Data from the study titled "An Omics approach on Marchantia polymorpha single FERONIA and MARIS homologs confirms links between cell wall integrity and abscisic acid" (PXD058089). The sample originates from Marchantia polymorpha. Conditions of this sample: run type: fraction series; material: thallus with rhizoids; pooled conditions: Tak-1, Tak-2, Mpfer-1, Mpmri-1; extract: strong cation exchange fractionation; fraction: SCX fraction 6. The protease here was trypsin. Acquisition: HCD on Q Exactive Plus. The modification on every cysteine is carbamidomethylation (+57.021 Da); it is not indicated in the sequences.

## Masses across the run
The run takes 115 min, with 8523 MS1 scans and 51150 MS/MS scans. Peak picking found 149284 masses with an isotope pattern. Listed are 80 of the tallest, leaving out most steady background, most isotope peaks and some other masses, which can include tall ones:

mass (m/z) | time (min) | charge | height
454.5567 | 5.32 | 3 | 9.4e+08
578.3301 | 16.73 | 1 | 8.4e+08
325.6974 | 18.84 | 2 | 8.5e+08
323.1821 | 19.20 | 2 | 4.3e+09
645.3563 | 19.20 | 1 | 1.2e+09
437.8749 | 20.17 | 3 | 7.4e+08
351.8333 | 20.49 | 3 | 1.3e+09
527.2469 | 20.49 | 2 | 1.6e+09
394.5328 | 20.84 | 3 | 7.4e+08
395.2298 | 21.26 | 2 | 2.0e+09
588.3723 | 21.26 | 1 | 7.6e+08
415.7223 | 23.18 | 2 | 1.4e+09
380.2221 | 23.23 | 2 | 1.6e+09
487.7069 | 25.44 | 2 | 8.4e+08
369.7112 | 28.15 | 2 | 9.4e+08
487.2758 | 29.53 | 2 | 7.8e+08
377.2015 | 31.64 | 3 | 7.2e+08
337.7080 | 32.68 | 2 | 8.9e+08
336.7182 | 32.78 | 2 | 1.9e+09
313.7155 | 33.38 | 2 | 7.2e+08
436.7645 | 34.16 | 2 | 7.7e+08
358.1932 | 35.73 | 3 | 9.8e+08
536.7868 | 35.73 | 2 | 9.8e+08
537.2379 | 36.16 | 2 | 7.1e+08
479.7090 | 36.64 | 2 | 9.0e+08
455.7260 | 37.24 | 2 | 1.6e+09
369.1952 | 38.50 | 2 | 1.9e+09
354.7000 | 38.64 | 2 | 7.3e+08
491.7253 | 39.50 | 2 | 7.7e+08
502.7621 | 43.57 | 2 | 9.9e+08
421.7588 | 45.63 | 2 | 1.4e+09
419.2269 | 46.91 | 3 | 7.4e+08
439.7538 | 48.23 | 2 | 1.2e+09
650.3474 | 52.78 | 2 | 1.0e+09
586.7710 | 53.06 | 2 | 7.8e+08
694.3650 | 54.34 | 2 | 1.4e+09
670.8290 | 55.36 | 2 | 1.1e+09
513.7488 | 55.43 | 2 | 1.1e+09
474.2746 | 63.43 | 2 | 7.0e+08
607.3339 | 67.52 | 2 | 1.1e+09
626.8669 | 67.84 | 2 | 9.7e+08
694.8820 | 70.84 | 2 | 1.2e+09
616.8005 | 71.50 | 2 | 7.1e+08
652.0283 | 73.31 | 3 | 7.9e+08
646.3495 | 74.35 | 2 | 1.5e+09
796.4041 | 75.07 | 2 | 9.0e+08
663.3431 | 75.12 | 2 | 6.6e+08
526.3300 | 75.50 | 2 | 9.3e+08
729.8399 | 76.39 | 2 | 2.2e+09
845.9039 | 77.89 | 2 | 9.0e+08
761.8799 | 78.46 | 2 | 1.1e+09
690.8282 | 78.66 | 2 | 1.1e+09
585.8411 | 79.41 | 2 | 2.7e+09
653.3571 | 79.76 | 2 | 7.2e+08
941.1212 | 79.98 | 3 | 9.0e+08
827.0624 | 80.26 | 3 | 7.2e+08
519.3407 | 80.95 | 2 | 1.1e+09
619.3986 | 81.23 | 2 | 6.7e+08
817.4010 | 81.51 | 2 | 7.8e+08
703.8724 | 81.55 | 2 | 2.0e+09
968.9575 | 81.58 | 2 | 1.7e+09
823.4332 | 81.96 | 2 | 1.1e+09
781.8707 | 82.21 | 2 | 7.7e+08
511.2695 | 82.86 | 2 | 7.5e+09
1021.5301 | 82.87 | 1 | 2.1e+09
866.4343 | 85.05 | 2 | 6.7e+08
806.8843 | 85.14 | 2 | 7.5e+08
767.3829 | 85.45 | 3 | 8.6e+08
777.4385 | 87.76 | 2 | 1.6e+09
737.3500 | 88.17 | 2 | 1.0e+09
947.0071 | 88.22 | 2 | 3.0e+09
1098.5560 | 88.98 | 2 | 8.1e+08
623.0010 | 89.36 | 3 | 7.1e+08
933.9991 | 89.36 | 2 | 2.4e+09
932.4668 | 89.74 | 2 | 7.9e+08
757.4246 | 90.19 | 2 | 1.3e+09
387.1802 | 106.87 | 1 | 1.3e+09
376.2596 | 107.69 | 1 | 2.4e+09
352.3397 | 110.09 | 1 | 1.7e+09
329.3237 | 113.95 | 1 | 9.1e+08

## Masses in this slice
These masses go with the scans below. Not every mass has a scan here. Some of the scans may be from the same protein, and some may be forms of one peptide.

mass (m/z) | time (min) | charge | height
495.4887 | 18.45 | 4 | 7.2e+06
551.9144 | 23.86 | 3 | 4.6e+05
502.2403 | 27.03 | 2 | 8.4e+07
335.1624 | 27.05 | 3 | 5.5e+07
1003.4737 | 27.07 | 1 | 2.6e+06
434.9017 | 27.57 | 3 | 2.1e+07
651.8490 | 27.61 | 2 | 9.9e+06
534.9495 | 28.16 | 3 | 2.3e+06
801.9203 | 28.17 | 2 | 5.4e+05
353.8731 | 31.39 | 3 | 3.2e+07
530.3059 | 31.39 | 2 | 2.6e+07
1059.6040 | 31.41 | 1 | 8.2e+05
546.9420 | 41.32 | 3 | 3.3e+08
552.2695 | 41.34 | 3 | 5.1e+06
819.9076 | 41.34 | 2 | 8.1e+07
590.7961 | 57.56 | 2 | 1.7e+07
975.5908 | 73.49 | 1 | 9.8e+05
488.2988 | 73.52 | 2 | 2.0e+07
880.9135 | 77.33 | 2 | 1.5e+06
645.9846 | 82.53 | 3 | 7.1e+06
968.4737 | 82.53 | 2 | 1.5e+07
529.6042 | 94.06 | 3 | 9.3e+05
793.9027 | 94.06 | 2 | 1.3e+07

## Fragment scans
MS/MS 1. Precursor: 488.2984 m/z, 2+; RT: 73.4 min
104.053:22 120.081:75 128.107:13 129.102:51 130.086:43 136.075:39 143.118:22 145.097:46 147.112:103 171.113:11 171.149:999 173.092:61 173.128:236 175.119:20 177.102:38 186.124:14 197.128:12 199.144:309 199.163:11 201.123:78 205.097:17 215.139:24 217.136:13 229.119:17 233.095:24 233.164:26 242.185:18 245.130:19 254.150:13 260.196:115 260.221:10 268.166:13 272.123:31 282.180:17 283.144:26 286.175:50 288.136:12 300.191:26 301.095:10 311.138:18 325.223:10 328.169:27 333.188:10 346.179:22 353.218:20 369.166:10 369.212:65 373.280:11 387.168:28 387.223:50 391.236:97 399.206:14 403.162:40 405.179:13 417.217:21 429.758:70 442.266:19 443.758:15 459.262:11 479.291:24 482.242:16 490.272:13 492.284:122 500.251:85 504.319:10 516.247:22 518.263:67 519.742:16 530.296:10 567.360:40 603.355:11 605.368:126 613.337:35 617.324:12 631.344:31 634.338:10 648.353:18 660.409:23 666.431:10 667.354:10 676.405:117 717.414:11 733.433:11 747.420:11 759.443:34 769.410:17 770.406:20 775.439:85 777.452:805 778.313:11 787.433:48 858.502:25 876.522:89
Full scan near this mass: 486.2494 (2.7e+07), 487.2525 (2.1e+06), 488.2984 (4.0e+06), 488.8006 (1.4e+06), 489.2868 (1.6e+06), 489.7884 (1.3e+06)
Fragment matches: 171.149 -> a(2); 777.452 -> y(7); 199.144 -> b(2); 173.128 -> internal-VT-CO; 605.368 -> y(5); 492.284 -> y(4); 676.405 -> y(6); 260.196 -> y(2); 147.112 -> y(1); 391.236 -> y(3); 876.522 -> y(8); 201.123 -> internal-VT; 429.758 -> y(8)-H2O^2; 173.092 -> internal-TA; 129.102 -> y(1)-H2O; 286.175 -> internal-TAL; 387.223 -> internal-TALT; 145.097 -> internal-TA-CO; 130.086 -> y(1)-NH3; 759.443 -> y(7)-H2O; 328.169 -> internal-LTM-H2O; 300.191 -> b(3); 858.502 -> y(8)-H2O; 479.291 -> prec-H2O^2; 233.095 -> internal-TM; 215.139 -> internal-LT; 346.179 -> internal-LTM; 104.053 -> immonium M; 417.217 -> internal-ALTM; 353.218 -> b(4)-H2O; 245.130 -> internal-ML; 242.185 -> y(2)-H2O; 282.180 -> b(3)-H2O; 217.136 -> internal-ML-CO; 268.166 -> internal-TAL-H2O; 197.128 -> internal-LT-H2O; 459.262 -> internal-LTML
Suggested sequence: VVTALTMLK (confidence 99%)
From: Proteasome subunit beta (AXG93_4773s1480, A0A176WJY4)

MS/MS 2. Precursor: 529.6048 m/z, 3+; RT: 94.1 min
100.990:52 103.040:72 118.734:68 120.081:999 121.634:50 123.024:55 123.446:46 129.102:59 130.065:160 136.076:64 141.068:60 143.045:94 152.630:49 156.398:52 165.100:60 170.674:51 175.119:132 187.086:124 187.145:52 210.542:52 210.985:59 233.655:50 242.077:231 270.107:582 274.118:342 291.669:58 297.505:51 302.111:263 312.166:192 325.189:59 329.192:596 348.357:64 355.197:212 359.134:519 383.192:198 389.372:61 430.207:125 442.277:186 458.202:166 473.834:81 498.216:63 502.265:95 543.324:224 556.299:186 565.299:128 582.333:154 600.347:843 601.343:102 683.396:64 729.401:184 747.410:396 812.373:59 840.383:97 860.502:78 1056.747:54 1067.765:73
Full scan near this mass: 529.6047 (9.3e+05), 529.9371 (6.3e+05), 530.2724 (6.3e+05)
Fragment matches: 120.081 -> immonium F; 600.347 -> y(6); 329.192 -> y(3); 270.107 -> internal-PGD; 359.134 -> b(3); 747.410 -> y(7); 274.118 -> a(2); 302.111 -> b(2); 543.324 -> y(5); 383.192 -> internal-PGDL; 312.166 -> y(3)-NH3; 556.299 -> y(11)-H2O^2; 442.277 -> y(4); 729.401 -> y(7)-H2O; 458.202 -> b(4); 582.333 -> y(6)-H2O; 175.119 -> y(1); 565.299 -> y(11)^2; 430.207 -> a(4); 840.383 -> b(8); 860.502 -> y(8); 165.100 -> y(3)^2; 291.669 -> y(6)-H2O^2
Suggested sequence: DWGVPGDLFGTLPGR (confidence 99%)
From: thioredoxin-dependent peroxiredoxin (AXG93_4368s2330, A0A176VZF9)

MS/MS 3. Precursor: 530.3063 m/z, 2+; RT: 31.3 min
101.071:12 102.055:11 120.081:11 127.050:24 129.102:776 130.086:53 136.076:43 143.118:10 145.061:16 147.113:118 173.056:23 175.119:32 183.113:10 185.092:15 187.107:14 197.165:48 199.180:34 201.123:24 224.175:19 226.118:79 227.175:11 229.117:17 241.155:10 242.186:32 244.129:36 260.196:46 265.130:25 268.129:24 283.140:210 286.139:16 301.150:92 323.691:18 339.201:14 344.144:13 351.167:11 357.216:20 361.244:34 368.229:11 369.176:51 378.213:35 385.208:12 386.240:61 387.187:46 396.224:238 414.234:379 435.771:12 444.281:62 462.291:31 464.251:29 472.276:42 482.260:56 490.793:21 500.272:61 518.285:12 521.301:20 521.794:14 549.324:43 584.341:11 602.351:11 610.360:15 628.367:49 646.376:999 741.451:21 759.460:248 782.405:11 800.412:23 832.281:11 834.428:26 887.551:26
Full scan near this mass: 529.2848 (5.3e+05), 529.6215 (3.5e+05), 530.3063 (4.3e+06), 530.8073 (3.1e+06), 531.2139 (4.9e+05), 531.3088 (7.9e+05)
Fragment matches: 646.376 -> y(6); 129.102 -> y(1)-H2O; 414.234 -> b(4); 759.460 -> y(7); 396.224 -> b(4)-H2O; 283.140 -> b(3)-H2O; 147.113 -> y(1); 301.150 -> b(3); 444.281 -> y(8)^2; 386.240 -> a(4); 500.272 -> internal-PSTTL; 130.086 -> y(1)-NH3; 628.367 -> y(6)-H2O; 260.196 -> y(2); 387.187 -> internal-PSTT; 549.324 -> y(5); 244.129 -> internal-DK; 361.244 -> y(3); 242.186 -> y(2)-H2O; 462.291 -> y(4); 887.551 -> y(8); 268.129 -> internal-PST-H2O; 173.056 -> b(2); 800.412 -> b(8); 741.451 -> y(7)-H2O; 357.216 -> internal-DKL; 521.301 -> prec-H2O^2; 323.691 -> y(6)^2; 145.061 -> a(2); 286.139 -> internal-PST; 185.092 -> internal-PS; 521.794 -> prec-NH3^2; 435.771 -> y(8)-NH3^2; 782.405 -> b(8)-H2O
Suggested sequence: GDKLPSTTLK (confidence 99%)
From: thioredoxin-dependent peroxiredoxin (AXG93_4368s2330, A0A176VZF9)

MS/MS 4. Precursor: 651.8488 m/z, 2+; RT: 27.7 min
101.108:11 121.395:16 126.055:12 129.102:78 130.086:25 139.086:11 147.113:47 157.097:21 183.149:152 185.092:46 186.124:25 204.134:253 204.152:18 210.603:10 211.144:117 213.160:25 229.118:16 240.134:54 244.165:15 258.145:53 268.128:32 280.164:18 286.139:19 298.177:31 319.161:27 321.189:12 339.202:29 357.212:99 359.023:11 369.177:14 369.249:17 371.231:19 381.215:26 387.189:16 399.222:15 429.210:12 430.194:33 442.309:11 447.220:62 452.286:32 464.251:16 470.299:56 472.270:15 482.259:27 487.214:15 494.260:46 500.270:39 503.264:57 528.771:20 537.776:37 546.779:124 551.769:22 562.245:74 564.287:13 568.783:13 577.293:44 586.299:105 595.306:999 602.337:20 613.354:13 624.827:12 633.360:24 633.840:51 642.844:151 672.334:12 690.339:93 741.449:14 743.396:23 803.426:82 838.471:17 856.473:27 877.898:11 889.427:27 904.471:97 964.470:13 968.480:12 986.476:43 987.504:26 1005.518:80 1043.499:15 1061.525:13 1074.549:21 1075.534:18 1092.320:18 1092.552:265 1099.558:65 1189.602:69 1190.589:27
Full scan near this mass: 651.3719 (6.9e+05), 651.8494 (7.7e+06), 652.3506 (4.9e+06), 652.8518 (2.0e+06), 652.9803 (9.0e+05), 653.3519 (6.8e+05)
Fragment matches: 595.306 -> y(11)^2; 1092.552 -> y(10); 204.134 -> y(2); 183.149 -> a(2); 642.844 -> prec-H2O^2; 546.779 -> y(10)^2; 211.144 -> b(2); 586.299 -> y(11)-H2O^2; 357.212 -> internal-LKD; 904.471 -> y(8); 690.339 -> y(6); 803.426 -> y(7); 1005.518 -> y(9); 129.102 -> y(1)-H2O; 562.245 -> y(5); 1189.602 -> y(11); 1099.558 -> b(10); 447.220 -> y(4); 503.264 -> y(9)^2; 147.113 -> y(1); 494.260 -> y(9)-H2O^2; 185.092 -> internal-PS; 500.270 -> b(5); 537.776 -> y(10)-H2O^2; 430.194 -> y(4)-NH3; 268.128 -> internal-PST-H2O; 298.177 -> b(3); 482.259 -> b(5)-H2O; 319.161 -> y(3); 856.473 -> b(8); 381.215 -> b(4)-H2O; 987.504 -> y(9)-H2O; 186.124 -> y(2)-H2O; 130.086 -> y(1)-NH3; 157.097 -> internal-PS-CO; 1074.549 -> y(10)-H2O; 286.139 -> internal-PST; 371.231 -> b(7)^2; 280.164 -> b(3)-H2O; 838.471 -> b(8)-H2O; 387.189 -> internal-PSTT; 487.214 -> internal-KDQD; 399.222 -> b(4); 741.449 -> b(7); 613.354 -> b(6); 429.210 -> y(4)-H2O; 672.334 -> y(6)-H2O; 101.108 -> immonium K
Suggested sequence: LPSTTLKDQDGK (confidence 99%)
From: thioredoxin-dependent peroxiredoxin (AXG93_4368s2330, A0A176VZF9)

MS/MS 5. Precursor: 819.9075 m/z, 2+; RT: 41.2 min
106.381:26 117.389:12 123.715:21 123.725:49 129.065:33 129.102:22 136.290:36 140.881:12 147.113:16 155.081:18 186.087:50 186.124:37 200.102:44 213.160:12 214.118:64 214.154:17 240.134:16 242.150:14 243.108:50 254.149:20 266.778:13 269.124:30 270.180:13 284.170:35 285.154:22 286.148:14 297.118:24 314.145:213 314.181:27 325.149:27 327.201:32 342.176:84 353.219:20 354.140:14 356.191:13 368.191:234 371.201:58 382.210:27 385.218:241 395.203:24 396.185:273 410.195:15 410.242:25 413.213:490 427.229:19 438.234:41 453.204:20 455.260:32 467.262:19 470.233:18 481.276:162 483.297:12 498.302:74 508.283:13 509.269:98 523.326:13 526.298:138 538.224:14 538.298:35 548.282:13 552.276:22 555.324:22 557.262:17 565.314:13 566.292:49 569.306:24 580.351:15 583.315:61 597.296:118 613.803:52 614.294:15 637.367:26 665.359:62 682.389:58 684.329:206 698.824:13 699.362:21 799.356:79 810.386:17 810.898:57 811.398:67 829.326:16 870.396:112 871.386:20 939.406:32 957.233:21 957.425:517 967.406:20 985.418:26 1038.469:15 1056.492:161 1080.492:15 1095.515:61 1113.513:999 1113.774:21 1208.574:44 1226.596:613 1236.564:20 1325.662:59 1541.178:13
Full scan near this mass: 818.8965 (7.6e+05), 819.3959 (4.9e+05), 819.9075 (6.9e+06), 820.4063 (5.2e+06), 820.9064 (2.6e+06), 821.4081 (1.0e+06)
Fragment matches: 1113.513 -> y(11); 1226.596 -> y(12); 957.425 -> y(9); 413.213 -> b(5); 396.185 -> b(5)-NH3; 385.218 -> a(5); 314.145 -> b(4); 684.329 -> y(6); 1056.492 -> y(10); 526.298 -> b(6); 597.296 -> y(5); 870.396 -> y(8); 509.269 -> b(6)-NH3; 342.176 -> internal-GANV; 799.356 -> y(7); 498.302 -> a(6); 811.398 -> prec-NH3^2; 214.118 -> internal-NV; 665.359 -> b(8)-NH3; 583.315 -> b(7); 1325.662 -> y(13); 682.389 -> b(8); 371.201 -> y(3); 810.898 -> prec-H2O^2; 613.803 -> y(12)^2; 186.087 -> internal-AN; 243.108 -> internal-GAN; 566.292 -> b(7)-NH3; 200.102 -> b(3); 1208.574 -> y(12)-H2O; 186.124 -> internal-NV-CO; 284.170 -> y(2); 129.065 -> b(2); 939.406 -> y(9)-H2O; 327.201 -> internal-NVI; 395.203 -> b(5)-H2O; 297.118 -> b(4)-NH3; 129.102 -> y(1)-H2O; 285.154 -> internal-ANV; 555.324 -> a(7); 557.262 -> y(11)^2; 147.113 -> y(1); 354.140 -> internal-ESH; 286.148 -> a(4); 508.283 -> b(6)-H2O; 270.180 -> internal-VIG; 213.160 -> internal-VI
Suggested sequence: AGANVIGVSADSPESHK (confidence 99%)
From: thioredoxin-dependent peroxiredoxin (AXG93_4368s2330, A0A176VZF9)

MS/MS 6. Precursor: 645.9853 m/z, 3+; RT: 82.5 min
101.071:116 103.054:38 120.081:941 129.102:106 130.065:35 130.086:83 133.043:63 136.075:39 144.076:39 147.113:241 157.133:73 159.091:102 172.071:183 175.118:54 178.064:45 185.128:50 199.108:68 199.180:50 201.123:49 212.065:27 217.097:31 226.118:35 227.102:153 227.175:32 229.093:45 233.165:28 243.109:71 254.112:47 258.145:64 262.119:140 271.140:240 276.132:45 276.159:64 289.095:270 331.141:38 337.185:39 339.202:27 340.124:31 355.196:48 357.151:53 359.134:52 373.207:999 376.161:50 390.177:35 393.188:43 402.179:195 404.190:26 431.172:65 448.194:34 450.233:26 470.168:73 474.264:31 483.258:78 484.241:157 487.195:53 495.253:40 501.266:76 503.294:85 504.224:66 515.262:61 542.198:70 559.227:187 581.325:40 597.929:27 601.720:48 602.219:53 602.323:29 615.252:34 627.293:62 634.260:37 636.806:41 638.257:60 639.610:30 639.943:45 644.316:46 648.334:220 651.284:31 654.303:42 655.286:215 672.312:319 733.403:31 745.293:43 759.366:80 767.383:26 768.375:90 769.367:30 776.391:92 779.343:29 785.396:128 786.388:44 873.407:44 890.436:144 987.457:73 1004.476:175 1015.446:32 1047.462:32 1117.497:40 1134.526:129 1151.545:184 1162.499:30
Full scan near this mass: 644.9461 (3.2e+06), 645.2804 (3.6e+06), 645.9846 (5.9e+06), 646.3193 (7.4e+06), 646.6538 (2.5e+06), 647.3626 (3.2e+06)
Fragment matches: 373.207 -> y(3); 120.081 -> immonium F; 672.312 -> b(6); 289.095 -> internal-CQ; 147.113 -> y(1); 271.140 -> b(3); 648.334 -> y(5); 655.286 -> b(6)-NH3; 402.179 -> internal-CQL; 559.227 -> b(5); 1151.545 -> y(9); 172.071 -> b(2); 1004.476 -> y(8); 484.241 -> y(4)-NH3; 227.102 -> internal-PE; 890.436 -> y(7); 262.119 -> internal-FN; 1134.526 -> y(9)-NH3; 785.396 -> b(7); 101.071 -> immonium Q; 129.102 -> y(1)-H2O; 776.391 -> y(6); 768.375 -> b(7)-NH3; 130.086 -> y(1)-NH3; 759.366 -> y(6)-NH3; 483.258 -> y(4)-H2O; 501.266 -> y(4); 987.457 -> y(8)-NH3; 243.109 -> internal-NQ; 542.198 -> b(5)-NH3; 199.108 -> internal-PE-CO; 431.172 -> b(4); 258.145 -> y(2)-H2O; 133.043 -> immonium C(cam); 515.262 -> internal-CQLI; 357.151 -> internal-NNQ; 376.161 -> internal-FNN; 199.180 -> internal-LI-CO; 355.196 -> y(3)-H2O; 254.112 -> b(3)-NH3; 644.316 -> a(6); 276.132 -> internal-QF; 229.093 -> internal-NN; 873.407 -> y(7)-NH3; 654.303 -> b(6)-H2O; 144.076 -> a(2); 226.118 -> internal-QP; 390.177 -> internal-NQF; 227.175 -> internal-LI; 404.190 -> internal-QFQ; 767.383 -> b(7)-H2O
Suggested sequence: NGVCQLIFNNQFQPEK (confidence 99%)
From: thioredoxin-dependent peroxiredoxin (AXG93_4368s2330, A0A176VZF9)

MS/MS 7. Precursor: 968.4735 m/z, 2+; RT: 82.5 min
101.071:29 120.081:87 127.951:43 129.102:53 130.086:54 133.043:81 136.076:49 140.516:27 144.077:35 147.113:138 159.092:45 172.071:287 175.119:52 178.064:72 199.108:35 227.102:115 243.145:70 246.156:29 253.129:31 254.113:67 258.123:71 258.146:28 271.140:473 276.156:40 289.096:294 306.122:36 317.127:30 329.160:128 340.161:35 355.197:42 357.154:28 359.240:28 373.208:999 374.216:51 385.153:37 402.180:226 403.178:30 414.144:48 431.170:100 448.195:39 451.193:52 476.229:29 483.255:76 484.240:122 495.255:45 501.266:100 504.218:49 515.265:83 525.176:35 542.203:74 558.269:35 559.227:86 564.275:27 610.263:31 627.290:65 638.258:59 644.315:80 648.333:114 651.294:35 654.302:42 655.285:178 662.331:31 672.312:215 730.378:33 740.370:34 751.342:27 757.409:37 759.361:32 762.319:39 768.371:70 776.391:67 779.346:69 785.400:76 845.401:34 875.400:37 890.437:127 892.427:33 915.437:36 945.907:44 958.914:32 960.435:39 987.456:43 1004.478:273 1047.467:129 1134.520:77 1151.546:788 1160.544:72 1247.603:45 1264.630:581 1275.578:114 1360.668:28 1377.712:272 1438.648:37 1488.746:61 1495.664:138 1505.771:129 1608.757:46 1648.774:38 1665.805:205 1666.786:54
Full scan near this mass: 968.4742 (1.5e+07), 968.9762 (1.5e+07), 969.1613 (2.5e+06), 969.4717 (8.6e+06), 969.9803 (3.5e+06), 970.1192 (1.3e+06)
Same neutral mass as scan 6, at another charge and at about the same time. Shared peaks include scan 6's y(1), y(3), y(4), y(5), y(6), y(7), y(8) and y(9).
Fragment matches: 373.208 -> y(3); 1151.546 -> y(9); 1264.630 -> y(10); 271.140 -> b(3); 289.096 -> internal-CQ; 172.071 -> b(2); 1004.478 -> y(8); 1377.712 -> y(11); 402.180 -> internal-CQL; 672.312 -> b(6); 1665.805 -> y(13); 655.285 -> b(6)-NH3; 147.113 -> y(1); 1505.771 -> y(12); 890.437 -> y(7); 484.240 -> y(4)-NH3; 227.102 -> internal-PE; 648.333 -> y(5); 431.170 -> b(4); 501.266 -> y(4); 120.081 -> immonium F; 559.227 -> b(5); 515.265 -> internal-CQLI; 133.043 -> immonium C(cam); 644.315 -> a(6); 1134.520 -> y(9)-NH3; 785.400 -> b(7); 483.255 -> y(4)-H2O; 542.203 -> b(5)-NH3; 1160.544 -> b(10); 243.145 -> a(3); 768.371 -> b(7)-NH3; 254.113 -> b(3)-NH3; 776.391 -> y(6); 1488.746 -> y(12)-NH3; 130.086 -> y(1)-NH3; 129.102 -> y(1)-H2O; 504.218 -> internal-FNNQ; 414.144 -> b(4)-NH3; 1247.603 -> y(10)-NH3; 987.456 -> y(8)-NH3; 355.197 -> y(3)-H2O; 654.302 -> b(6)-H2O; 276.156 -> y(2); 1648.774 -> y(13)-NH3; 915.437 -> b(8)-NH3; 199.108 -> internal-PE-CO; 144.077 -> a(2); 759.361 -> y(6)-NH3; 253.129 -> b(3)-H2O; 403.178 -> a(4); 317.127 -> internal-GVC; 101.071 -> immonium Q; 258.146 -> y(2)-H2O; 357.154 -> internal-NNQ
Suggested sequence: NGVCQLIFNNQFQPEK (confidence 99%)
From: thioredoxin-dependent peroxiredoxin (AXG93_4368s2330, A0A176VZF9)
Further peaks fit a co-eluting peptide: WAALGYDISDDQQDIAR, charge 2, m/z 968.96; its peaks: 175.119 -> y(1); 246.156 -> y(2); 258.123 -> b(2); 329.160 -> b(3); 359.240 -> y(3); 662.331 -> b(6); 730.378 -> y(6); 960.435 -> y(8); 1047.467 -> y(9); 1275.578 -> y(11); 1438.648 -> y(12); 1495.664 -> y(13); 1608.757 -> y(14)

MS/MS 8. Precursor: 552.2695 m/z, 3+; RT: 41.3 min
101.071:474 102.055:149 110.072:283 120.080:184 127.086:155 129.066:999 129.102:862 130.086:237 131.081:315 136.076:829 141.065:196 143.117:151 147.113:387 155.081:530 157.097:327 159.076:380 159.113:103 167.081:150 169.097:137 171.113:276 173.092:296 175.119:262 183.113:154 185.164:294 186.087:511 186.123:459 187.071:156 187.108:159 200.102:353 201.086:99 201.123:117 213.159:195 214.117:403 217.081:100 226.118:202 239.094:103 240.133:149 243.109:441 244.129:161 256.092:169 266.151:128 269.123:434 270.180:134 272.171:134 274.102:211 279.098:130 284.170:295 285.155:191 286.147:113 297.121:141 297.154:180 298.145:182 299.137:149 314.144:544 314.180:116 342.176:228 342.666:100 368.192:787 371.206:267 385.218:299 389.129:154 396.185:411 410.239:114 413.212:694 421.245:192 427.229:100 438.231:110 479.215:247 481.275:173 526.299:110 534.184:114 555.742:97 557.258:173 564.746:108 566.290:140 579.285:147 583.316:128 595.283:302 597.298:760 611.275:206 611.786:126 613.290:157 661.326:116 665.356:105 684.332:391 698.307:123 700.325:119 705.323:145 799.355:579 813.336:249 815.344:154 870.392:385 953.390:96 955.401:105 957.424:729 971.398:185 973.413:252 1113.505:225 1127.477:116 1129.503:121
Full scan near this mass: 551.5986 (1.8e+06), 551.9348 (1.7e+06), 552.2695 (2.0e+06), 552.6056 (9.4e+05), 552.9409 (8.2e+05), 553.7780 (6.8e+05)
Fragment matches: -
Suggested sequence: no confident match

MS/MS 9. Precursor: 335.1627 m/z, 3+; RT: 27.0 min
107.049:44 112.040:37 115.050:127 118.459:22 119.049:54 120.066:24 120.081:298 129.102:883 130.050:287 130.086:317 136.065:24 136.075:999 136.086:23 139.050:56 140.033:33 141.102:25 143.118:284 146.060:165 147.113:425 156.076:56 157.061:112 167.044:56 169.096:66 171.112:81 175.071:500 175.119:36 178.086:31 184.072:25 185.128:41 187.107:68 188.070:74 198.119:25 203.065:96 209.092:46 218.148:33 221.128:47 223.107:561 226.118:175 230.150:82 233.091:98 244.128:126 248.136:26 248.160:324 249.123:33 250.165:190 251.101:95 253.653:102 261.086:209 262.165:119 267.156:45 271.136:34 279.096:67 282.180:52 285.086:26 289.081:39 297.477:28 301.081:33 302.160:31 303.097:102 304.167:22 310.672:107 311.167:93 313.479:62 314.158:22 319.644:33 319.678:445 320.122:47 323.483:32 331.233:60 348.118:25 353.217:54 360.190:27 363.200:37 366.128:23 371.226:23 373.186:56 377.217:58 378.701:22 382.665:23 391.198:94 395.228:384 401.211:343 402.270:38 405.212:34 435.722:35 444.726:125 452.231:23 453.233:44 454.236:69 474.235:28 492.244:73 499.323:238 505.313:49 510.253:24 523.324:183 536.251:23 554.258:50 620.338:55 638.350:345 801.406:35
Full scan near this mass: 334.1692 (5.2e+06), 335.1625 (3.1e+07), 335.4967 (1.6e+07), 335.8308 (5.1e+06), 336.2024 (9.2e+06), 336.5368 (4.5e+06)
Fragment matches: 136.075 -> immonium Y; 129.102 -> y(1)-H2O; 223.107 -> internal-SY-CO; 175.071 -> a(2); 319.678 -> y(5)^2; 147.113 -> y(1); 395.228 -> y(3); 638.350 -> y(5); 401.211 -> y(6)^2; 248.160 -> y(2); 130.086 -> y(1)-NH3; 120.081 -> immonium F; 523.324 -> y(4); 244.128 -> internal-DK; 444.726 -> y(7)^2; 262.165 -> y(4)^2; 310.672 -> y(5)-H2O^2; 253.653 -> y(4)-NH3^2; 233.091 -> internal-SY-H2O; 203.065 -> b(2); 251.101 -> internal-SY; 391.198 -> internal-DKF; 311.167 -> y(5)-NH3^2; 230.150 -> y(2)-H2O; 492.244 -> internal-DKFT; 279.096 -> internal-YD; 377.217 -> y(3)-H2O; 620.338 -> y(5)-H2O; 554.258 -> internal-YDKF; 505.313 -> y(4)-H2O; 221.128 -> internal-FT-CO; 801.406 -> y(6); 435.722 -> y(7)-H2O^2; 249.123 -> internal-FT; 198.119 -> y(3)^2; 348.118 -> b(3)-H2O; 366.128 -> b(3)
Suggested sequence: DSYDKFTK (confidence 99%)
From: thioredoxin-dependent peroxiredoxin (AXG93_4368s2330, A0A176VZF9)

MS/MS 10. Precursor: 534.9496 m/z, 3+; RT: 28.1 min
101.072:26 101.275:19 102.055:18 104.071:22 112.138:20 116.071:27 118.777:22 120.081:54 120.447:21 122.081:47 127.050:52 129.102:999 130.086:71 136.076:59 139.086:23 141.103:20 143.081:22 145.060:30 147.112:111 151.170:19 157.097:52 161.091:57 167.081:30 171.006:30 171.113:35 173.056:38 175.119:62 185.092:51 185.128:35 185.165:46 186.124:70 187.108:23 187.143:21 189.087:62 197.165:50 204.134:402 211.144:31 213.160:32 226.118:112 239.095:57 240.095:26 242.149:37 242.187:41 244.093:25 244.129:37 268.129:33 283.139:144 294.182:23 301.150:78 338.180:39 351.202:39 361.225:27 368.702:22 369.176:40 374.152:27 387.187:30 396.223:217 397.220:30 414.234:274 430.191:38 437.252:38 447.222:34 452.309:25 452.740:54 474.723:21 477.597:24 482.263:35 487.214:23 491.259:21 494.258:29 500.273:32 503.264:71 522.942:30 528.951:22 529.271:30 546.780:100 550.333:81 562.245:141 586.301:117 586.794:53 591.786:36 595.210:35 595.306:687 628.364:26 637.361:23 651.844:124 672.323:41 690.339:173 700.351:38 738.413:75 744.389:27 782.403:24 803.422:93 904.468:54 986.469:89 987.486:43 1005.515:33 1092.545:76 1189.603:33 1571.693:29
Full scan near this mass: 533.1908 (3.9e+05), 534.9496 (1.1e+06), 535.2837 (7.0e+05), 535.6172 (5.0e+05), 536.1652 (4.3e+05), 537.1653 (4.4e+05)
Relative to scan 4, this peptide measures about 300.14 Da heavier. Shared peaks include scan 4's y(7), y(8), y(9), y(9)^2, y(10), y(10)^2, y(11) and y(11)^2.
Fragment matches: 129.102 -> y(1)-H2O; 595.306 -> y(11)^2; 204.134 -> y(2); 414.234 -> b(4); 396.223 -> b(4)-H2O; 690.339 -> y(6); 283.139 -> b(3)-H2O; 562.245 -> y(5); 651.844 -> y(12)^2; 586.301 -> y(11)-H2O^2; 147.112 -> y(1); 546.780 -> y(10)^2; 803.422 -> y(7); 301.150 -> b(3); 1092.545 -> y(10); 503.264 -> y(9)^2; 130.086 -> y(1)-NH3; 186.124 -> y(2)-H2O; 189.087 -> internal-ST; 161.091 -> internal-ST-CO; 452.740 -> y(8)^2; 904.468 -> y(8); 586.794 -> y(11)-NH3^2; 157.097 -> internal-PS-CO; 185.092 -> internal-PS; 672.323 -> y(6)-H2O; 242.187 -> internal-KL; 430.191 -> y(4)-NH3; 700.351 -> b(13)^2; 173.056 -> b(2); 244.129 -> internal-DK; 447.222 -> y(4); 1005.515 -> y(9); 1189.603 -> y(11); 500.273 -> internal-PSTTL; 211.144 -> internal-LP; 167.081 -> internal-PS-H2O; 529.271 -> prec-NH3^3; 387.187 -> internal-PSTT; 145.060 -> a(2); 494.258 -> b(5)-NH3; 101.072 -> immonium Q; 628.364 -> internal-PSTTLK; 244.093 -> internal-DQ; 782.403 -> b(8)-H2O; 477.597 -> y(13)^3; 487.214 -> internal-KDQD; 187.108 -> y(2)-NH3; 528.951 -> prec-H2O^3
Suggested sequence: GDKLPSTTLKDQDGK (confidence 99%)
From: thioredoxin-dependent peroxiredoxin (AXG93_4368s2330, A0A176VZF9)

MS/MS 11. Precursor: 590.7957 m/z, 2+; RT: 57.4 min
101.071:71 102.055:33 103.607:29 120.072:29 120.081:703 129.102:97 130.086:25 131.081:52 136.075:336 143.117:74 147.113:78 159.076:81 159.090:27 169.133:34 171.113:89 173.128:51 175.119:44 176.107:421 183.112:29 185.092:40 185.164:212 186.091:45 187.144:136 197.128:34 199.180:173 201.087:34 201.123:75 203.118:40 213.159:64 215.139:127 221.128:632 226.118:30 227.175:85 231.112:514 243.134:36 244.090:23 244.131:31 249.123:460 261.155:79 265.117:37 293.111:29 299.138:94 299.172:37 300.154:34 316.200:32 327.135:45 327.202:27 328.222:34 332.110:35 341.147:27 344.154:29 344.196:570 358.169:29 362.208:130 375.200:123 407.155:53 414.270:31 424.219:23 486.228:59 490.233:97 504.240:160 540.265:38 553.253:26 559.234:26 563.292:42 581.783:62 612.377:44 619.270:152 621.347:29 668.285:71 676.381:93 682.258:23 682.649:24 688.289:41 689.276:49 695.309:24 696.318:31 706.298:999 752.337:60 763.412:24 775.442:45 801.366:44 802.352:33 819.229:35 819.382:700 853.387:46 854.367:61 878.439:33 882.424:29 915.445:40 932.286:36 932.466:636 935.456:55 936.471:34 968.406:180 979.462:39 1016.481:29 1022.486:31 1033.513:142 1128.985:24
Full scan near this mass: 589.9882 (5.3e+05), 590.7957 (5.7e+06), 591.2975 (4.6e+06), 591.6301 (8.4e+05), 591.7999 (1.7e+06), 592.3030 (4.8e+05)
Fragment matches: 706.298 -> y(6); 120.081 -> immonium F; 819.382 -> y(7); 932.466 -> y(8); 221.128 -> a(2); 344.196 -> b(3)-H2O; 231.112 -> b(2)-H2O; 249.123 -> b(2); 199.180 -> internal-LL-CO; 504.240 -> y(4); 619.270 -> y(5); 1033.513 -> y(9); 187.144 -> internal-TL-CO; 362.208 -> b(3); 215.139 -> internal-TL; 375.200 -> y(3); 129.102 -> y(1)-H2O; 227.175 -> internal-LL; 261.155 -> y(2); 147.113 -> y(1); 201.123 -> internal-LS; 486.228 -> y(4)-H2O; 173.128 -> internal-LS-CO; 689.276 -> y(6)-NH3; 801.366 -> y(7)-H2O; 688.289 -> y(6)-H2O; 915.445 -> y(8)-NH3; 332.110 -> internal-SDE; 328.222 -> internal-TLL; 197.128 -> internal-TL-H2O; 802.352 -> y(7)-NH3; 102.055 -> immonium E; 244.131 -> y(2)-NH3; 183.112 -> internal-LS-H2O; 358.169 -> y(3)-NH3; 130.086 -> y(1)-NH3; 244.090 -> internal-EN
Suggested sequence: FTLLSDENNK (confidence 99%)
From: thioredoxin-dependent peroxiredoxin (AXG93_4368s2330, A0A176VZF9)

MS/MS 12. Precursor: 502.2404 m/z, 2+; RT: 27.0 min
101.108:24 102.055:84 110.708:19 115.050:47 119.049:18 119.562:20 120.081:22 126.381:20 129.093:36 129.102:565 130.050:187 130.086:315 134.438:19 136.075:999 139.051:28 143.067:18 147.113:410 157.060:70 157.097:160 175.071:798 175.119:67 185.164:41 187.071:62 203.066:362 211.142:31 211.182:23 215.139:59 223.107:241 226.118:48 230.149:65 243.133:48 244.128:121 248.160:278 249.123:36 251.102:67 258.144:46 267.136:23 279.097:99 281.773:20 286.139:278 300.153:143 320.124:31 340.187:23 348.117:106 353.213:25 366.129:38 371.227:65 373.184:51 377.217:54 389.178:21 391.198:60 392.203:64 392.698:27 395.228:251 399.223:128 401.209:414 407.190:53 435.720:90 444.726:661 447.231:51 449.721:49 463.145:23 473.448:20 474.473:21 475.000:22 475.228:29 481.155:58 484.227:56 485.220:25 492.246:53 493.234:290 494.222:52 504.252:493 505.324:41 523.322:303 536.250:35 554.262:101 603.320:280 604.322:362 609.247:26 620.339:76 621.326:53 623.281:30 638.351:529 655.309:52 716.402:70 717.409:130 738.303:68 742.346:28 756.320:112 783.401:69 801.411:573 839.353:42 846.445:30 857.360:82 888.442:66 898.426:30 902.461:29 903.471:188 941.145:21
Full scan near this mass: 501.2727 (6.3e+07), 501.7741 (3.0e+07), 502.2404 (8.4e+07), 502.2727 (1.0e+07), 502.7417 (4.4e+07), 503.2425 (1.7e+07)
The same neutral mass as scan 9, at another charge and at about the same time. Shared peaks include scan 9's y(1), y(2), y(3), y(4), y(5), y(6), y(6)^2 and y(7)^2.
Fragment matches: 136.075 -> immonium Y; 175.071 -> a(2); 444.726 -> y(7)^2; 801.411 -> y(6); 129.102 -> y(1)-H2O; 638.351 -> y(5); 401.209 -> y(6)^2; 147.113 -> y(1); 203.066 -> b(2); 130.086 -> y(1)-NH3; 523.322 -> y(4); 493.234 -> prec-H2O^2; 248.160 -> y(2); 395.228 -> y(3); 223.107 -> internal-SY-CO; 244.128 -> internal-DK; 756.320 -> b(6); 348.117 -> b(3)-H2O; 554.262 -> internal-YDKF; 279.097 -> internal-YD; 435.720 -> y(7)-H2O^2; 857.360 -> b(7); 620.339 -> y(5)-H2O; 783.401 -> y(6)-H2O; 738.303 -> b(6)-H2O; 251.102 -> internal-SY; 888.442 -> y(7); 230.149 -> y(2)-H2O; 392.203 -> y(6)-H2O^2; 391.198 -> internal-DKF; 481.155 -> b(4); 377.217 -> y(3)-H2O; 492.246 -> internal-DKFT; 621.326 -> y(5)-NH3; 407.190 -> internal-YDK; 494.222 -> internal-SYDK; 839.353 -> b(7)-H2O; 366.129 -> b(3); 249.123 -> internal-FT; 392.698 -> y(6)-NH3^2; 609.247 -> b(5); 101.108 -> immonium K; 463.145 -> b(4)-H2O; 120.081 -> immonium F
Suggested sequence: DSYDKFTK (confidence 99%)
From: thioredoxin-dependent peroxiredoxin (AXG93_4368s2330, A0A176VZF9)

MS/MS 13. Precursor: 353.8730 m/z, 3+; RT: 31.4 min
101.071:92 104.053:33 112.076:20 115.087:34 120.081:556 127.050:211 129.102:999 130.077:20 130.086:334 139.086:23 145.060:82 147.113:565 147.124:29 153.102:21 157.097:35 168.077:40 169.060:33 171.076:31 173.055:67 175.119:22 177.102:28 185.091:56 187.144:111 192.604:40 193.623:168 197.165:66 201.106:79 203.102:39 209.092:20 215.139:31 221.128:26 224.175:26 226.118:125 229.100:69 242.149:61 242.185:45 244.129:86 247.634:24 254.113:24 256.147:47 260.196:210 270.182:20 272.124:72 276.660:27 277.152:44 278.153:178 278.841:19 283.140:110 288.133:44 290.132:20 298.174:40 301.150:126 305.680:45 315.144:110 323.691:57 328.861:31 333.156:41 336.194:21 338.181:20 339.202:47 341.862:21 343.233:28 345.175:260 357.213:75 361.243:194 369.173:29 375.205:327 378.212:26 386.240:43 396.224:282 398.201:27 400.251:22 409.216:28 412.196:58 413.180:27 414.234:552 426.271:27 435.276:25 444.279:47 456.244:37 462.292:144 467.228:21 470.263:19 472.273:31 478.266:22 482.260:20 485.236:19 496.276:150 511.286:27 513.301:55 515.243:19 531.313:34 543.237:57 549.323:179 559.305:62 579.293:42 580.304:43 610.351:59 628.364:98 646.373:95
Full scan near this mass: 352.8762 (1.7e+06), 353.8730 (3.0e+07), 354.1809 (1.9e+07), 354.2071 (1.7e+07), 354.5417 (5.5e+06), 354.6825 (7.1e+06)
The same neutral mass as scan 3, at another charge and at about the same time. Shared peaks include that scan's y(1), y(2), y(3), y(4), y(5), y(6), y(6)^2 and y(8)^2.
Fragment matches: 129.102 -> y(1)-H2O; 147.113 -> y(1); 414.234 -> b(4); 130.086 -> y(1)-NH3; 396.224 -> b(4)-H2O; 260.196 -> y(2); 361.243 -> y(3); 549.323 -> y(5); 462.292 -> y(4); 301.150 -> b(3); 283.140 -> b(3)-H2O; 628.364 -> y(6)-H2O; 646.373 -> y(6); 145.060 -> a(2); 357.213 -> internal-DKL; 272.124 -> internal-STT-H2O; 173.055 -> b(2); 323.691 -> y(6)^2; 256.147 -> b(5)^2; 444.279 -> y(8)^2; 242.185 -> y(2)-H2O; 580.304 -> b(6)-H2O; 386.240 -> a(4); 298.174 -> internal-LPS; 531.313 -> y(5)-H2O; 343.233 -> y(3)-H2O; 426.271 -> internal-KLPS; 511.286 -> b(5); 435.276 -> y(8)-H2O^2; 247.634 -> b(5)-NH3^2; 290.132 -> internal-STT
Suggested sequence: GDKLPSTTLK (confidence 99%)
From: thioredoxin-dependent peroxiredoxin (AXG93_4368s2330, A0A176VZF9)

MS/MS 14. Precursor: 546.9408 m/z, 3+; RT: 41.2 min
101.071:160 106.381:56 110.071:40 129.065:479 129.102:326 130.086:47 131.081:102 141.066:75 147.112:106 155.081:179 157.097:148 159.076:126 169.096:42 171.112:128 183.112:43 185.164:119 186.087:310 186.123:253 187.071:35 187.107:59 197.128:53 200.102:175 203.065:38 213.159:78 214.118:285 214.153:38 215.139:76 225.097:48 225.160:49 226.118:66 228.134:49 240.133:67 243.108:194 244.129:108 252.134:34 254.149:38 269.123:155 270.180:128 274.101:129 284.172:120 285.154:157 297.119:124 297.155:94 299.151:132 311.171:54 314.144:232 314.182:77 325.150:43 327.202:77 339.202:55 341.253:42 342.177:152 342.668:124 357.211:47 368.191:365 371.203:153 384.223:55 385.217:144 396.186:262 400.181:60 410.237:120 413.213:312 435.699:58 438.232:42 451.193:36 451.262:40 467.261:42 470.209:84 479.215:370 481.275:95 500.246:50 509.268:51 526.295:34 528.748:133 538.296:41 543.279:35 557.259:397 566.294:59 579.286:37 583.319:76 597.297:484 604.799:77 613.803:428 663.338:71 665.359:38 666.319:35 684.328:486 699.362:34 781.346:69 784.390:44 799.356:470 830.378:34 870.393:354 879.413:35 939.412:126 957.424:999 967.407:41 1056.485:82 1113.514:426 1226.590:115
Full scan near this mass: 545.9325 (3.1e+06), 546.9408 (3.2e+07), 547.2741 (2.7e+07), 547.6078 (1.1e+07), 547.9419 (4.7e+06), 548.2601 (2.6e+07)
Same neutral mass as scan 5, in a different charge state and at about the same time. Shared peaks include scan 5's y(7), y(8), y(9), y(10), y(11), y(11)^2, y(12) and y(12)^2.
Fragment matches: 957.424 -> y(9); 684.328 -> y(6); 597.297 -> y(5); 129.065 -> b(2); 799.356 -> y(7); 613.803 -> y(12)^2; 1113.514 -> y(11); 557.259 -> y(11)^2; 479.215 -> y(9)^2; 870.393 -> y(8); 129.102 -> y(1)-H2O; 413.213 -> b(5); 186.087 -> internal-AN; 214.118 -> internal-NV; 396.186 -> b(5)-NH3; 186.123 -> internal-NV-CO; 314.144 -> b(4); 243.108 -> internal-GAN; 200.102 -> b(3); 101.071 -> a(2); 285.154 -> internal-ANV; 371.203 -> y(3); 342.177 -> internal-GANV; 157.097 -> internal-GV; 385.217 -> a(5); 528.748 -> y(10)^2; 299.151 -> y(5)^2; 274.101 -> internal-SAD; 171.112 -> internal-IG; 270.180 -> internal-VIG; 159.076 -> internal-SA; 939.412 -> y(9)-H2O; 342.668 -> y(6)^2; 297.119 -> b(4)-NH3; 284.172 -> y(2); 185.164 -> internal-VI-CO; 1226.590 -> y(12); 244.129 -> internal-GVS; 147.112 -> y(1); 131.081 -> internal-SA-CO; 470.209 -> y(9)-H2O^2; 1056.485 -> y(10); 213.159 -> internal-VI; 327.202 -> internal-NVI; 604.799 -> y(12)-H2O^2; 583.319 -> b(7); 141.066 -> internal-SA-H2O; 663.338 -> y(13)^2; 781.346 -> y(7)-H2O; 226.118 -> internal-GVS-H2O; 400.181 -> y(7)^2; 566.294 -> b(7)-NH3; 187.107 -> internal-VS; 435.699 -> y(8)^2; 384.223 -> internal-NVIG; 509.268 -> b(6)-NH3; 500.246 -> y(4); 225.097 -> internal-SH; 357.211 -> internal-IGVS; 130.086 -> y(1)-NH3; 784.390 -> y(16)^2; 169.096 -> internal-VS-H2O; 110.071 -> immonium H; 665.359 -> b(8)-NH3; 203.065 -> internal-DS; 579.286 -> y(5)-H2O; 451.193 -> internal-PESH; 187.071 -> internal-AD; 666.319 -> y(6)-H2O; 526.295 -> b(6)
Suggested sequence: AGANVIGVSADSPESHK (confidence 99%)
From: thioredoxin-dependent peroxiredoxin (AXG93_4368s2330, A0A176VZF9)

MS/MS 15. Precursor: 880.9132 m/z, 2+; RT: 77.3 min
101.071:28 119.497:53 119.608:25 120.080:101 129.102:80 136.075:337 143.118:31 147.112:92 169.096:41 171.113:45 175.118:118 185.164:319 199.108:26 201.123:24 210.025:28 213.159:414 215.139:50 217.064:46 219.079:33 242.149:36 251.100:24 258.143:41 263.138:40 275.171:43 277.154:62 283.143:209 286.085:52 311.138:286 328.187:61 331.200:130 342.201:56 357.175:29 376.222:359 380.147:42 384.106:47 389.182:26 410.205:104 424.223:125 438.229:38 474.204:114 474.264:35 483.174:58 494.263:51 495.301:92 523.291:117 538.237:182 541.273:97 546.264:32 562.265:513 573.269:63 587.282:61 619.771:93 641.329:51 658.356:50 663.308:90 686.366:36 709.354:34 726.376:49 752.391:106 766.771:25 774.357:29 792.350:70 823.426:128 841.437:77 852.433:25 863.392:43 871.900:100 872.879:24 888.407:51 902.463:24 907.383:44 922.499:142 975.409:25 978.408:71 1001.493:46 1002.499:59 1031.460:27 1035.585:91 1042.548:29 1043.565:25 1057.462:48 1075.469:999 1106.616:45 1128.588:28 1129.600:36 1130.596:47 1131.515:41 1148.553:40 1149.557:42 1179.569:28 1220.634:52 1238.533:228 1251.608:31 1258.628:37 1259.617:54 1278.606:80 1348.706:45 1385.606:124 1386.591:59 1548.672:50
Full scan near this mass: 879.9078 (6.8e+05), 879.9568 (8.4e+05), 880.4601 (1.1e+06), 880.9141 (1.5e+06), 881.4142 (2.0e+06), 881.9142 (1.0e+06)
Fragment matches: 1075.469 -> y(10); 562.265 -> y(5); 213.159 -> b(2); 376.222 -> b(3); 136.075 -> immonium Y; 185.164 -> a(2); 311.138 -> internal-YF; 1238.533 -> y(11); 283.143 -> internal-YF-CO; 538.237 -> y(10)^2; 424.223 -> internal-LYF; 1385.606 -> y(12); 523.291 -> b(4); 474.204 -> internal-YFY; 120.080 -> immonium F; 871.900 -> prec-H2O^2; 619.771 -> y(11)^2; 147.112 -> y(1); 663.308 -> y(6); 1278.606 -> b(11)-H2O; 129.102 -> y(1)-H2O; 978.408 -> y(9); 792.350 -> y(7); 277.154 -> internal-LY; 587.282 -> internal-LYFY; 1548.672 -> y(13); 1057.462 -> y(10)-H2O; 171.113 -> internal-TP-CO; 907.383 -> y(8); 169.096 -> internal-PA; 199.108 -> internal-TP
Suggested sequence: VLYFYPADETPGCTK (confidence 99%)
From: thioredoxin-dependent peroxiredoxin (AXG93_4368s2330, A0A176VZF9)

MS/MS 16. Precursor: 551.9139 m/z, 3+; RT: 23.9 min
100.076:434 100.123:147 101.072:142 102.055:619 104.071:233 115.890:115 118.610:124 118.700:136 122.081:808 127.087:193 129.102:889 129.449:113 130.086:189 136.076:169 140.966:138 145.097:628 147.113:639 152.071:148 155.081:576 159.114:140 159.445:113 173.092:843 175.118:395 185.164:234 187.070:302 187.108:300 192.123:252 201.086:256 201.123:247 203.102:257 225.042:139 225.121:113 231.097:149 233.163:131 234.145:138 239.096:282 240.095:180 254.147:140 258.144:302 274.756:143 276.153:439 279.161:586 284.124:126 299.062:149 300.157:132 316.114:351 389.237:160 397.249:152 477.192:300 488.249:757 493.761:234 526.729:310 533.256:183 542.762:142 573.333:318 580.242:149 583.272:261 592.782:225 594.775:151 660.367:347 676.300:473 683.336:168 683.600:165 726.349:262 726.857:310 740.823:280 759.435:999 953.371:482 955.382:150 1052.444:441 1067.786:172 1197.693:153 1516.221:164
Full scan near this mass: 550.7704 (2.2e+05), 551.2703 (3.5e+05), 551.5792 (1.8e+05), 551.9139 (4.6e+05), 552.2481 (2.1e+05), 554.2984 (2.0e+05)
Fragment matches: 129.102 -> y(1)-H2O; 173.092 -> b(2); 147.113 -> y(1); 145.097 -> a(2); 102.055 -> immonium E; 155.081 -> b(2)-H2O; 953.371 -> y(7); 676.300 -> y(11)^2; 1052.444 -> y(8); 276.153 -> y(2); 316.114 -> internal-EGE; 526.729 -> y(8)^2; 258.144 -> y(2)-H2O; 477.192 -> y(7)^2; 740.823 -> y(12)^2; 583.272 -> y(9)^2; 130.086 -> y(1)-NH3; 300.157 -> internal-GEI; 284.124 -> b(3)-H2O
Suggested sequence: ATEGEIVCDKNCEK as its M+1 isotope (confidence 99%)
From: Proteasome subunit beta (AXG93_4773s1480, A0A176WJY4)

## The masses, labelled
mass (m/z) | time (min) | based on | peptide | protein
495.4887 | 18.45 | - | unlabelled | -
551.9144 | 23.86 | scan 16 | ATEGEIVCDKNCEK as its M+1 isotope | Proteasome subunit beta (A0A176WJY4)
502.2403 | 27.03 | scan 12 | DSYDKFTK | thioredoxin-dependent peroxiredoxin (A0A176VZF9)
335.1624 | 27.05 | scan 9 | DSYDKFTK | thioredoxin-dependent peroxiredoxin (A0A176VZF9)
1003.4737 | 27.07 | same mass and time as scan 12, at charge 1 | DSYDKFTK | thioredoxin-dependent peroxiredoxin (A0A176VZF9)
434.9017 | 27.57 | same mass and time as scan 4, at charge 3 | LPSTTLKDQDGK | thioredoxin-dependent peroxiredoxin (A0A176VZF9)
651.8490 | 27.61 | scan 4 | LPSTTLKDQDGK | thioredoxin-dependent peroxiredoxin (A0A176VZF9)
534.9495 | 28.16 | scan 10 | GDKLPSTTLKDQDGK | thioredoxin-dependent peroxiredoxin (A0A176VZF9)
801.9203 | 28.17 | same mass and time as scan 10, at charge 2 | GDKLPSTTLKDQDGK | thioredoxin-dependent peroxiredoxin (A0A176VZF9)
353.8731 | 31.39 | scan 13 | GDKLPSTTLK | thioredoxin-dependent peroxiredoxin (A0A176VZF9)
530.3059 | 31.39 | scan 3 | GDKLPSTTLK | thioredoxin-dependent peroxiredoxin (A0A176VZF9)
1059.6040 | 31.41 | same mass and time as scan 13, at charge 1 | GDKLPSTTLK | thioredoxin-dependent peroxiredoxin (A0A176VZF9)
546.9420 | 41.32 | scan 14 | AGANVIGVSADSPESHK | thioredoxin-dependent peroxiredoxin (A0A176VZF9)
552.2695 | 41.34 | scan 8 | unlabelled | -
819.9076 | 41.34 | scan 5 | AGANVIGVSADSPESHK | thioredoxin-dependent peroxiredoxin (A0A176VZF9)
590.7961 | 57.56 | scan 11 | FTLLSDENNK | thioredoxin-dependent peroxiredoxin (A0A176VZF9)
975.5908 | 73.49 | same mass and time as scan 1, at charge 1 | VVTALTMLK | Proteasome subunit beta (A0A176WJY4)
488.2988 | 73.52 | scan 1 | VVTALTMLK | Proteasome subunit beta (A0A176WJY4)
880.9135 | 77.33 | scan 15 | VLYFYPADETPGCTK | thioredoxin-dependent peroxiredoxin (A0A176VZF9)
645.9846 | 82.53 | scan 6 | NGVCQLIFNNQFQPEK | thioredoxin-dependent peroxiredoxin (A0A176VZF9)
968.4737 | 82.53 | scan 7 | NGVCQLIFNNQFQPEK | thioredoxin-dependent peroxiredoxin (A0A176VZF9)
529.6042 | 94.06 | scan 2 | DWGVPGDLFGTLPGR | thioredoxin-dependent peroxiredoxin (A0A176VZF9)
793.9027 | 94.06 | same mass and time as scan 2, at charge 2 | DWGVPGDLFGTLPGR | thioredoxin-dependent peroxiredoxin (A0A176VZF9)

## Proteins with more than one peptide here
- Scans 1 and 16: 2 peptides of Proteasome subunit beta (AXG93_4773s1480, A0A176WJY4). These scans cover residues 59-72 and 115-123 of its 275 residues.
- Scans 2, 3, 4, 5, 6, 7, 9, 10, 11, 12, 13, 14 and 15: 9 peptides of thioredoxin-dependent peroxiredoxin (AXG93_4368s2330, A0A176VZF9). These scans cover residues 72-86, 99-113, 120-144, 154-163, 167-181 and 189-204 of its 216 residues.